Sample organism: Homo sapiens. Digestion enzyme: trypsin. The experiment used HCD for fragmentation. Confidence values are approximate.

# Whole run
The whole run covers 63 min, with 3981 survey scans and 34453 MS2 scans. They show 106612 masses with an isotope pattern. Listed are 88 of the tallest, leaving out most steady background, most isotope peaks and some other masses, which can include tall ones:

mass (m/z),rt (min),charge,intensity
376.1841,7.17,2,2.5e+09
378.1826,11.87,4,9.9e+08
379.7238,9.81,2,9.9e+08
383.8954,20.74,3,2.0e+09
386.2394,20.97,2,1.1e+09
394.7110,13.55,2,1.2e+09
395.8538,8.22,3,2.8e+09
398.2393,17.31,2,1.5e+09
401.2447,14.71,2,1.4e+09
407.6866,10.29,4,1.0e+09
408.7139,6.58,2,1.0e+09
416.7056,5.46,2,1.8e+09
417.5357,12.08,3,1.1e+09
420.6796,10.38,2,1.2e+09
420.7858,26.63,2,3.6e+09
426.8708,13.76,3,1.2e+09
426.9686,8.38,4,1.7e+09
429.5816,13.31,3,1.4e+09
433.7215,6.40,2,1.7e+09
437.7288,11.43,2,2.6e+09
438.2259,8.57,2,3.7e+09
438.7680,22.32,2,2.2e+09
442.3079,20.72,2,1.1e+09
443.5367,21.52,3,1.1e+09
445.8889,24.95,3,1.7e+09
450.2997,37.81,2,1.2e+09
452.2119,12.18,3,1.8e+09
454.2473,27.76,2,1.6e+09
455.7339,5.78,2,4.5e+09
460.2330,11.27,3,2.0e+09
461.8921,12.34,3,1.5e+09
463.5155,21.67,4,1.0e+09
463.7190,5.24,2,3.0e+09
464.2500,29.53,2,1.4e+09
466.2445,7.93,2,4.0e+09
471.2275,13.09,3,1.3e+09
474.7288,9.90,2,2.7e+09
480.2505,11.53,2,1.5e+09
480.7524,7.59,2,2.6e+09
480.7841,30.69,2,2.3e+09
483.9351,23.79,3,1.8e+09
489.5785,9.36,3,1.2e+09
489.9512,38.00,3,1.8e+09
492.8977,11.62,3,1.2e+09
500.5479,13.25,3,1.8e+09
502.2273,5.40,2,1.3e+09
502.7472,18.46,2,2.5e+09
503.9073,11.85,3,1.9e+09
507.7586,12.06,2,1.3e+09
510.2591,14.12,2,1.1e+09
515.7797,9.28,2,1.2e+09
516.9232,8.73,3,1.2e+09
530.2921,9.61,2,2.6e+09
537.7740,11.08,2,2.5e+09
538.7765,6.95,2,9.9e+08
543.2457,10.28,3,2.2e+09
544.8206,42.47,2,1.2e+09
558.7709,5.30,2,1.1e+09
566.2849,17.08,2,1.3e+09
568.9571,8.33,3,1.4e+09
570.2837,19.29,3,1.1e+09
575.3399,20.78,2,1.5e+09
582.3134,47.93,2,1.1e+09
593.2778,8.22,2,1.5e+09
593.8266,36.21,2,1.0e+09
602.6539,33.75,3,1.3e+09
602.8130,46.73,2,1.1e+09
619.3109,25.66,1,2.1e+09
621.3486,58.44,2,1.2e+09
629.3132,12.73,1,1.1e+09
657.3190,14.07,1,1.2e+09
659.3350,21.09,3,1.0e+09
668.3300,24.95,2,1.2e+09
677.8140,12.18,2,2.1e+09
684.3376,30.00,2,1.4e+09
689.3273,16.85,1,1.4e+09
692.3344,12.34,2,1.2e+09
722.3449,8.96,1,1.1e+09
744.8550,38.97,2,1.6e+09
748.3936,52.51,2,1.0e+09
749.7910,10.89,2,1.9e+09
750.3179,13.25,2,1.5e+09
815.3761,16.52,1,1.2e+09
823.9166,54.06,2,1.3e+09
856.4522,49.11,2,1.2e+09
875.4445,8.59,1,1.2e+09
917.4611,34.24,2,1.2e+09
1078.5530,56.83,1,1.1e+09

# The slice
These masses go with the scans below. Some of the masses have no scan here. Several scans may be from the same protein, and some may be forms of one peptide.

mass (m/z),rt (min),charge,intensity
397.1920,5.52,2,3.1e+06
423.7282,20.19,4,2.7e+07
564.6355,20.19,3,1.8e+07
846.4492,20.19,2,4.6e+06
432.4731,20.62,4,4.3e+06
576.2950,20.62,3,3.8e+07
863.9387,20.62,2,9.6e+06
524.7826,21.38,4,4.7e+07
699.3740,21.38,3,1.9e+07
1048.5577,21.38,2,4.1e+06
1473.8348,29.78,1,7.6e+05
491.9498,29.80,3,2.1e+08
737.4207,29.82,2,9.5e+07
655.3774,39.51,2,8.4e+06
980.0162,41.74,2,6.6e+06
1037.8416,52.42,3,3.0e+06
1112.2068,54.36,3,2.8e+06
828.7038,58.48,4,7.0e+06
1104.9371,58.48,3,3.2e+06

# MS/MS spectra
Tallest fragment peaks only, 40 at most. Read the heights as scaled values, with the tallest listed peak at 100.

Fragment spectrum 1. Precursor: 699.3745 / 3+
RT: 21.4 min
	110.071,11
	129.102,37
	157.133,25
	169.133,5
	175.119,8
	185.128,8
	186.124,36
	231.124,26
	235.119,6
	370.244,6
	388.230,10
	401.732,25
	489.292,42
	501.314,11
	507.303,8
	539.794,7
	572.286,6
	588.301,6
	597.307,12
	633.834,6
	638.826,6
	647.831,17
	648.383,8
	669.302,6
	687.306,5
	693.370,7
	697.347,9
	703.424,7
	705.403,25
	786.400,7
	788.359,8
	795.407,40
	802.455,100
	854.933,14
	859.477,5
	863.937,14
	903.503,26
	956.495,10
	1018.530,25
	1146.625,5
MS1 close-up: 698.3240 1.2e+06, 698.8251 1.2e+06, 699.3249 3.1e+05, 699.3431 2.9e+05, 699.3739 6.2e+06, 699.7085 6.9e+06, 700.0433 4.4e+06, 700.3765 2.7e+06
Shortlist:
#1 ALGKHPVSC(cam)KDTPGFIVNR (99%)
Source protein: Hydroxyacyl-coenzyme A dehydrogenase, mitochondrial (HADH, Q16836)
Marked peaks: y1 +R at 175.119, y3 +VN at 388.230, y4 +I at 501.314, y5 +F at 648.383, y6 +G at 705.403, y7 +P at 802.455, y7++ at 401.732, y8 +T at 903.503, y9 +D at 1018.530, y10 +K at 1146.625, y12++ +SC(cam) at 697.347, y14++ +PV at 795.407, y15++ +H at 863.937, y17++ +GK at 956.495, b2 +AL at 185.128, b4 +GK at 370.244, b5 +H at 507.303, b7 +PV at 703.424, b10++ +SC(cam)K at 539.794, b11++ +D at 597.307, b12++ +T at 647.831, y14-H2O++ at 786.400, b5-H2O at 489.292, b11-H2O++ at 588.301, b12-H2O++ at 638.826, a2 at 157.133, precursor-H2O+++ at 693.370, internal GK at 186.124, internal HP at 235.119, internal PVSC(cam)K at 572.286, imm H at 110.071

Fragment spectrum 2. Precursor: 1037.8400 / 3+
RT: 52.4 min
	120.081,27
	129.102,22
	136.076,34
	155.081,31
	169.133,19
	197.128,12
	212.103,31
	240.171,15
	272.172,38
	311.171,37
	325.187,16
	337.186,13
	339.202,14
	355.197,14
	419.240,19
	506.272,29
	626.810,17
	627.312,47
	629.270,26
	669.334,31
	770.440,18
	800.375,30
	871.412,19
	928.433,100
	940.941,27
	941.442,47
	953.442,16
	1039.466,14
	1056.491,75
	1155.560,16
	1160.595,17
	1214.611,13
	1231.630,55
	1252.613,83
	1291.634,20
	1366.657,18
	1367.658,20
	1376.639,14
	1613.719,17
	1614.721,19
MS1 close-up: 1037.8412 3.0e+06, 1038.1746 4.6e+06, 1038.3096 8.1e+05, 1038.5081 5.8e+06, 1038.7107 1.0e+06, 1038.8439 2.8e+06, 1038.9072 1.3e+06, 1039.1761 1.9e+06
Shortlist:
#1 AKLTEQVFNEAPGISC(cam)NPVQGAMYSFPR (99%)
Source protein: Alanine aminotransferase 1 (GPT, P24298)
Marked peaks: y2 +PR at 272.172, y3 +F at 419.240, y4 +S at 506.272, y5 +Y at 669.334, y6 +M at 800.375, y7 +A at 871.412, y8 +G at 928.433, y9 +Q at 1056.491, y10 +V at 1155.560, y11 +P at 1252.613, y11++ at 626.810, y12 +N at 1366.657, y14 +SC(cam) at 1613.719, y17++ +PGI at 940.941, b7 at 770.440, b10 +FNE at 1160.595, b11 +A at 1231.630, y9-NH3 at 1039.466, b11-NH3 at 1214.611, internal PG at 155.081, internal PV-CO at 169.133, internal PV at 197.128, internal NP at 212.103, internal NPV at 311.171, internal PVQ at 325.187, internal APGI at 339.202, internal PGIS at 355.197, internal PGISC(cam)N at 629.270, imm F at 120.081, imm Y at 136.076, y17++ 13C at 941.442, y12 13C at 1367.658, y14 13C at 1614.721

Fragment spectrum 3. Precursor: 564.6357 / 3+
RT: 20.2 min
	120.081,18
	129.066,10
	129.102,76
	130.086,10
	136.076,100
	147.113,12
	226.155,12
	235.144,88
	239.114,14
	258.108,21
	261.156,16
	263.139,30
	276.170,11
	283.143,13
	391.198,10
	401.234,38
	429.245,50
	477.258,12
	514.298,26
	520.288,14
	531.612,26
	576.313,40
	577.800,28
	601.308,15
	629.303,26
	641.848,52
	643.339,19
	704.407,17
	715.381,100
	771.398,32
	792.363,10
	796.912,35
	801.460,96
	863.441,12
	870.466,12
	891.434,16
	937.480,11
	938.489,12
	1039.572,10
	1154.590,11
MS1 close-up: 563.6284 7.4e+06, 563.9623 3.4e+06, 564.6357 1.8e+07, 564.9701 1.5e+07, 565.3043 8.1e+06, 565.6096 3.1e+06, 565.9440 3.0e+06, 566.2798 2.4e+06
Shortlist:
#1 VYFKDTHPKFPAGGK (99%)
Source protein: NADH-cytochrome b5 reductase 3 (CYB5R3, P00387)
Marked peaks: y1 +K at 147.113, y3 +GG at 261.156, y5 +PA at 429.245, y6 +F at 576.313, y7 +K at 704.407, y8 +P at 801.460, y8++ at 401.234, y10 +TH at 1039.572, y10++ at 520.288, y11 +D at 1154.590, y11++ at 577.800, y12++ +K at 641.848, y13++ +F at 715.381, y13+++ at 477.258, y14++ +Y at 796.912, y14+++ at 531.612, b2 +VY at 263.139, b7 at 891.434, y1-H2O at 129.102, y1-NH3 at 130.086, a2 at 235.144, a7 at 863.441, internal AG at 129.066, internal PK at 226.155, internal TH at 239.114, internal FK at 276.170, internal FKD at 391.198, imm F at 120.081, imm Y at 136.076

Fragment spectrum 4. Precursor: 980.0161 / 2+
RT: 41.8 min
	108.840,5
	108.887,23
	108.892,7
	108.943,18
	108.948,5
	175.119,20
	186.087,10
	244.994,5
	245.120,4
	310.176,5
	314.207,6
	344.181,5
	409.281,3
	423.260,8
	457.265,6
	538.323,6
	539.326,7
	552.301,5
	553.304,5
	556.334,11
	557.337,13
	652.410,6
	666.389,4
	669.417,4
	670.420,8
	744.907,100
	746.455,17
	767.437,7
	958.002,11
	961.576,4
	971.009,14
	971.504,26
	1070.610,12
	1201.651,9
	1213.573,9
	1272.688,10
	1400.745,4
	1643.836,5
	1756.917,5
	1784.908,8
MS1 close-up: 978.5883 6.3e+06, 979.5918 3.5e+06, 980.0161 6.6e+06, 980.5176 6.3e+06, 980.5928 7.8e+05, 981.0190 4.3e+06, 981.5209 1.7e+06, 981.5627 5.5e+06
Shortlist:
#1 ANIGDAQAMGQRPITFLR (60%)
#2 another sequence or form (40%)
Source protein: Alanine aminotransferase 1 (GPT, P24298), if the peptide is right
Marked peaks: y1 +R at 175.119, y6 at 746.455, y13++ at 744.907, b2 +AN at 186.087, b12 at 1213.573, b17 at 1784.908, y9-NH3 at 1070.610, y10-NH3 at 1201.651, y11-NH3 at 1272.688, y12-NH3 at 1400.745, y15-NH3 at 1643.836, y16-NH3 at 1756.917, precursor-H2O++ at 971.009, precursor-NH3++ at 971.504

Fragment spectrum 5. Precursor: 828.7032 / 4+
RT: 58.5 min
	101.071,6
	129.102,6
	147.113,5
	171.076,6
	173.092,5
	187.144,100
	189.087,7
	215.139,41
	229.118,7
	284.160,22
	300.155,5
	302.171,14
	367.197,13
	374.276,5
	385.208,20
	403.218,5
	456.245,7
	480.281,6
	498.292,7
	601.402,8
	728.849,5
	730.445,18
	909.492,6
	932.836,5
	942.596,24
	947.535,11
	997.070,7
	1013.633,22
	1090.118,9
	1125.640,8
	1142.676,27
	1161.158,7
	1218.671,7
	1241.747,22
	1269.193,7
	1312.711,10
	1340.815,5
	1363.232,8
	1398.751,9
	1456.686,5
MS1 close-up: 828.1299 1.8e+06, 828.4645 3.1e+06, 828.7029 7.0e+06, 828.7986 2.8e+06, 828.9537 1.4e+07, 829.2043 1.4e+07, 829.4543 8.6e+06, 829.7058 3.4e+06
Shortlist:
#1 TLSTIATSTDAASVVHSTDLVVEAIVENLKVK (99%)
Source protein: Hydroxyacyl-coenzyme A dehydrogenase, mitochondrial (HADH, Q16836)
Marked peaks: y1 +K at 147.113, y3 +KV at 374.276, y5 +NL at 601.402, y6 +E at 730.445, y8 +IV at 942.596, y9 +A at 1013.633, y10 +E at 1142.676, y11 +V at 1241.747, y12 +V at 1340.815, y17++ at 947.535, y18++ +V at 997.070, y20++ +SV at 1090.118, y21++ +A at 1125.640, y22++ +A at 1161.158, y23++ +D at 1218.671, y24++ +T at 1269.193, y25++ +S at 1312.711, y26++ +T at 1363.232, y27++ +A at 1398.751, y27+++ at 932.836, b2 +TL at 215.139, b3 +S at 302.171, b4 +T at 403.218, y1-H2O at 129.102, b3-H2O at 284.160, b4-H2O at 385.208, b5-H2O at 498.292, a2 at 187.144, internal ST-H2O at 171.076, internal AT at 173.092, internal ST at 189.087, internal DL at 229.118, internal VEA at 300.155, internal IVEN at 456.245

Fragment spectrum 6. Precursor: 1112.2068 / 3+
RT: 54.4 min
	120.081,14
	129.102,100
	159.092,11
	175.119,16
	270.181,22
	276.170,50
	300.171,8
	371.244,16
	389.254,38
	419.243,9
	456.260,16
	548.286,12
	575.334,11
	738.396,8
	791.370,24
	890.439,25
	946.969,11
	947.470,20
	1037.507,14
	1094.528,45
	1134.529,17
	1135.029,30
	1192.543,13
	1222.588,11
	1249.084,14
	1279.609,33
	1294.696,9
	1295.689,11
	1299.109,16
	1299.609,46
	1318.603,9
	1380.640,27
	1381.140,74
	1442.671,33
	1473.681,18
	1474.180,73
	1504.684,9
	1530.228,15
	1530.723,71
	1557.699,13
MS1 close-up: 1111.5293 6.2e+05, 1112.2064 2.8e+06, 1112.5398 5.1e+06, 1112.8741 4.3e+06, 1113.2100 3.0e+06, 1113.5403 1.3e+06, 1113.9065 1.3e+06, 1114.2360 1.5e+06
Shortlist:
#1 FKLWYTLDRAPEAWDYGQGFVNEEMIR (99%)
Source protein: NADH-cytochrome b5 reductase 3 (CYB5R3, P00387)
Marked peaks: y1 +R at 175.119, y3 +MI at 419.243, y4 +E at 548.286, y6 +NE at 791.370, y7 +V at 890.439, y8 +F at 1037.507, y9 +G at 1094.528, y10 +Q at 1222.588, y11 +G at 1279.609, y12 +Y at 1442.671, y13 +D at 1557.699, y19++ at 1134.529, y22++ +TLD at 1299.109, y23++ +Y at 1380.640, y24++ +W at 1473.681, y25++ +L at 1530.228, b2 +FK at 276.170, b3 +L at 389.254, b4 +W at 575.334, b5 +Y at 738.396, b10 at 1294.696, b15++ at 946.969, b3-H2O at 371.244, internal LW at 300.171, internal LDRA at 456.260, imm F at 120.081, imm W at 159.092, b15++ 13C at 947.470, y19++ 13C at 1135.029, b10 13C at 1295.689, y22++ 13C at 1299.609, y23++ 13C at 1381.140

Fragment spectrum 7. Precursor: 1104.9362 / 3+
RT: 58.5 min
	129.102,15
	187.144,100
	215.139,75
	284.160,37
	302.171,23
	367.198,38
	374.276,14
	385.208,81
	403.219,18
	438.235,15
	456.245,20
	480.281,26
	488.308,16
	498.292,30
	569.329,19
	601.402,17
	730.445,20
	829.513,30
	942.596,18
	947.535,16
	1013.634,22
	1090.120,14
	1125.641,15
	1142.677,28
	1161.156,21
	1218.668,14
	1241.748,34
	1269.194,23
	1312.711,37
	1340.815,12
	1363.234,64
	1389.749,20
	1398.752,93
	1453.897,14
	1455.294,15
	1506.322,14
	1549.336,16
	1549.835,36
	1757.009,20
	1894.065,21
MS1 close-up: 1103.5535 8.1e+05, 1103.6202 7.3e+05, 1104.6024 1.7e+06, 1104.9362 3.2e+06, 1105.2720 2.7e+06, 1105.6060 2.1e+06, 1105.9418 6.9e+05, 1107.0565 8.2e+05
Shortlist:
#1 TLSTIATSTDAASVVHSTDLVVEAIVENLKVK picked at isotope +1 (99%)
Source protein: Hydroxyacyl-coenzyme A dehydrogenase, mitochondrial (HADH, Q16836)
Marked peaks: y3 +KVK at 374.276, y5 +NL at 601.402, y6 +E at 730.445, y7 +V at 829.513, y8 +I at 942.596, y9 +A at 1013.634, y10 +E at 1142.677, y11 +V at 1241.748, y12 +V at 1340.815, y13 +L at 1453.897, y16 +STD at 1757.009, y17 +H at 1894.065, y17++ at 947.535, y20++ +SVV at 1090.120, y21++ +A at 1125.641, y22++ +A at 1161.156, y23++ +D at 1218.668, y24++ +T at 1269.194, y25++ +S at 1312.711, y26++ +T at 1363.234, y27++ +A at 1398.752, y28++ +I at 1455.294, y30++ +ST at 1549.336, b2 +TL at 215.139, b3 +S at 302.171, b4 +T at 403.219, y1-H2O at 129.102, y27-H2O++ at 1389.749, b3-H2O at 284.160, b4-H2O at 385.208, b5-H2O at 498.292, b6-H2O at 569.329, a2 at 187.144, internal IVEN at 456.245, y30++ 13C at 1549.835

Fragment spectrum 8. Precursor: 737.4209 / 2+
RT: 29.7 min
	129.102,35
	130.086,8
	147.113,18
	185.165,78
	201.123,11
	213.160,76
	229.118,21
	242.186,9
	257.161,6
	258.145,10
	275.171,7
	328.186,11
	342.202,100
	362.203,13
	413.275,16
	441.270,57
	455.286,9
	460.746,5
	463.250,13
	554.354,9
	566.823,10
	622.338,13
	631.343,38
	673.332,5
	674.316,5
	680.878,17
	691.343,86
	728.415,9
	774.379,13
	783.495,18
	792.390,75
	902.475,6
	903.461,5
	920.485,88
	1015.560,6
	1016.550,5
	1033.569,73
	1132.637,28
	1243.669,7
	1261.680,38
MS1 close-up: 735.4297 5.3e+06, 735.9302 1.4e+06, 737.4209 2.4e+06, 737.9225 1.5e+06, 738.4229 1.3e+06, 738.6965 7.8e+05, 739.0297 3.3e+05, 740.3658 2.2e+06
Shortlist:
#1 LVEVIKTPMTSQK (99%)
Source protein: Hydroxyacyl-coenzyme A dehydrogenase, mitochondrial (HADH, Q16836)
Marked peaks: y1 +K at 147.113, y2 +Q at 275.171, y3 +S at 362.203, y4 +T at 463.250, y6 +PM at 691.343, y7 +T at 792.390, y8 +K at 920.485, y8++ at 460.746, y9 +I at 1033.569, y10 +V at 1132.637, y10++ at 566.823, y11 +E at 1261.680, y11++ at 631.343, y12++ +V at 680.878, b2 +LV at 213.160, b3 +E at 342.202, b4 +V at 441.270, b5 +I at 554.354, b7 +KT at 783.495, y1-H2O at 129.102, y1-NH3 at 130.086, y2-H2O at 257.161, y2-NH3 at 258.145, y6-H2O at 673.332, y6-NH3 at 674.316, y7-H2O at 774.379, y8-H2O at 902.475, y8-NH3 at 903.461, y9-H2O at 1015.560, y9-NH3 at 1016.550, y11-H2O at 1243.669, y11-H2O++ at 622.338, a2 at 185.165, a4 at 413.275, precursor-H2O++ at 728.415, internal VE-CO at 201.123, internal VE at 229.118, internal IK at 242.186, internal VEV at 328.186

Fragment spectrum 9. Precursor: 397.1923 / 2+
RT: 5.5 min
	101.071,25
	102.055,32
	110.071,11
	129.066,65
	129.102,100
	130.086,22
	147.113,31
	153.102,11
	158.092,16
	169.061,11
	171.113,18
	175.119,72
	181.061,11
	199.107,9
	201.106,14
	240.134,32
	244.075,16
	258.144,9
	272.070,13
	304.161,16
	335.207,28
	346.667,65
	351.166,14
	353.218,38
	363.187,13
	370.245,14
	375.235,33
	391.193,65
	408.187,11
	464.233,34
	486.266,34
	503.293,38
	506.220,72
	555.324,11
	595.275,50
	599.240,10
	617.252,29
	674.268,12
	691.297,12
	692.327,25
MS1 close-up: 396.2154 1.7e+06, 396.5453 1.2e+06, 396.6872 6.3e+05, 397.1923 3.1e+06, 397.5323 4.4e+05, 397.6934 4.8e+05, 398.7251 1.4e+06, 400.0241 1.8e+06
Shortlist:
#1 TPMTSQ(deam)K (98%)
Source protein: Hydroxyacyl-coenzyme A dehydrogenase, mitochondrial (HADH, Q16836)
Marked peaks: y1 +K at 147.113, y3 +SQ(deam) at 363.187, y4 +T at 464.233, y5 +M at 595.275, y6 +P at 692.327, y6++ at 346.667, b2 +TP at 199.107, y1-H2O at 129.102, y1-NH3 at 130.086, y2-H2O at 258.144, a2 at 171.113

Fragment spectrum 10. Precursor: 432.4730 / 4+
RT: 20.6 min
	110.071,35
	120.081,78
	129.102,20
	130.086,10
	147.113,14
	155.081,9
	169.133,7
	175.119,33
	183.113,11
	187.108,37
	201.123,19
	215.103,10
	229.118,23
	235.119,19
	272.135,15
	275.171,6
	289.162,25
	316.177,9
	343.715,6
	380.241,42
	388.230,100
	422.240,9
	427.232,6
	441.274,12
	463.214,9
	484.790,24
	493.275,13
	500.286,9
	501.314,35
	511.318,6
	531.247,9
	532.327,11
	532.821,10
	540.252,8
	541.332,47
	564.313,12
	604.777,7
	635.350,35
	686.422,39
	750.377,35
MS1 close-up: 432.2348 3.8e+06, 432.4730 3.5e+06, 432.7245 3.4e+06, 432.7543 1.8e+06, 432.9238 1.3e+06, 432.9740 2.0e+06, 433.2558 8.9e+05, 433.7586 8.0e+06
Compared with scan 1, this peptide measures about 369.24 Da lighter. The peaks in common include scan 1's y1, y3 and y4. Shifted by that mass, divided by the ion's charge: scan 1's b12++ to 463.214 (b8++ here).
Shortlist:
#1 HPVSC(cam)KDTPGFIVNR (99%)
Source protein: Hydroxyacyl-coenzyme A dehydrogenase, mitochondrial (HADH, Q16836)
Marked peaks: y1 +R at 175.119, y2 +N at 289.162, y3 +V at 388.230, y4 +I at 501.314, b2 +HP at 235.119, b8++ at 463.214, b10++ +PG at 540.252, y2-NH3 at 272.135, b3-H2O at 316.177, b10-H2O++ at 531.247, b11-H2O++ at 604.777, internal PG at 155.081, internal VS at 187.108, imm H at 110.071, imm F at 120.081

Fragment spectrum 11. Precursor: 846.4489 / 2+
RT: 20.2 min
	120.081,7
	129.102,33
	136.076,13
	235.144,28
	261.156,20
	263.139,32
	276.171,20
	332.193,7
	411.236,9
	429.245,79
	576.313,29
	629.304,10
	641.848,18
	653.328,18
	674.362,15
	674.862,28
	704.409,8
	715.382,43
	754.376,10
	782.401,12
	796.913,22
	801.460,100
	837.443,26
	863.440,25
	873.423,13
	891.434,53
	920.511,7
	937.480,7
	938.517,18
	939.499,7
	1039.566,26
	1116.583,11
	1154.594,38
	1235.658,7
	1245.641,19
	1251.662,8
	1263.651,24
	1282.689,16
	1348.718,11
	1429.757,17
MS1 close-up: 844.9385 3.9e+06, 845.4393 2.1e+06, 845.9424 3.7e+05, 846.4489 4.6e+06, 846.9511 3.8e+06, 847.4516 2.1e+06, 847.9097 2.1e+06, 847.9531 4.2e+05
The same neutral mass as scan 3, in a different charge state and at about the same time. Recurring here: that scan's y6, y7, y8, y10, y11, y12++, y13++ and y14++.
Shortlist:
#1 VYFKDTHPKFPAGGK (99%)
Source protein: NADH-cytochrome b5 reductase 3 (CYB5R3, P00387)
Marked peaks: y3 +GGK at 261.156, y4 +A at 332.193, y5 +P at 429.245, y6 +F at 576.313, y7 +K at 704.409, y8 +P at 801.460, y9 +H at 938.517, y10 +T at 1039.566, y11 +D at 1154.594, y12 +K at 1282.689, y12++ at 641.848, y13 +F at 1429.757, y13++ at 715.382, y14++ +Y at 796.913, b2 +VY at 263.139, b5 +FKD at 653.328, b6 +T at 754.376, b7 +H at 891.434, b9 +PK at 1116.583, b10 +F at 1263.651, y1-H2O at 129.102, b7-H2O at 873.423, b10-H2O at 1245.641, a2 at 235.144, a7 at 863.440, a10 at 1235.658, precursor-H2O++ at 837.443, internal FK at 276.171, imm F at 120.081, imm Y at 136.076

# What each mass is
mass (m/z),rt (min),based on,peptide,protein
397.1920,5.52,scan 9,TPMTSQ(deam)K,HADH
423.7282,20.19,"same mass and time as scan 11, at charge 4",VYFKDTHPKFPAGGK,CYB5R3
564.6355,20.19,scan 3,VYFKDTHPKFPAGGK,CYB5R3
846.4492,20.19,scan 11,VYFKDTHPKFPAGGK,CYB5R3
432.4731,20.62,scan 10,HPVSC(cam)KDTPGFIVNR,HADH
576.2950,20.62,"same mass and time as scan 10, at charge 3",HPVSC(cam)KDTPGFIVNR,HADH
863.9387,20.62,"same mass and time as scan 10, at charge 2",HPVSC(cam)KDTPGFIVNR,HADH
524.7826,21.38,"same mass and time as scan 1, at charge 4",ALGKHPVSC(cam)KDTPGFIVNR,HADH
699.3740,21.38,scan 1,ALGKHPVSC(cam)KDTPGFIVNR,HADH
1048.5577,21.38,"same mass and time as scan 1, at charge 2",ALGKHPVSC(cam)KDTPGFIVNR,HADH
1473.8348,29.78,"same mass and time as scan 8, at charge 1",LVEVIKTPMTSQK,HADH
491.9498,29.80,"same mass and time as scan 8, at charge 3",LVEVIKTPMTSQK,HADH
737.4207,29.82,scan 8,LVEVIKTPMTSQK,HADH
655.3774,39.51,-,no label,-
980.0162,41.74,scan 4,ANIGDAQAMGQRPITFLR (uncertain),"GPT, if the peptide is right"
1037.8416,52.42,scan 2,AKLTEQVFNEAPGISC(cam)NPVQGAMYSFPR,GPT
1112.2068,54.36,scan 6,FKLWYTLDRAPEAWDYGQGFVNEEMIR,CYB5R3
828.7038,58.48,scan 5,TLSTIATSTDAASVVHSTDLVVEAIVENLKVK,HADH
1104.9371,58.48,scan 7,TLSTIATSTDAASVVHSTDLVVEAIVENLKVK picked at isotope +1,HADH

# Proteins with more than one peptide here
- Scans 1, 5, 7, 8, 9 and 10: 5 peptides of Hydroxyacyl-coenzyme A dehydrogenase, mitochondrial (HADH, Q16836). These scans cover residues 96-127, 180-192 and 203-221 of its 314 residues.
- Scans 3, 6 and 11: 2 peptides of NADH-cytochrome b5 reductase 3 (CYB5R3, P00387). These scans cover residues 112-126 and 233-259 of its 301 residues.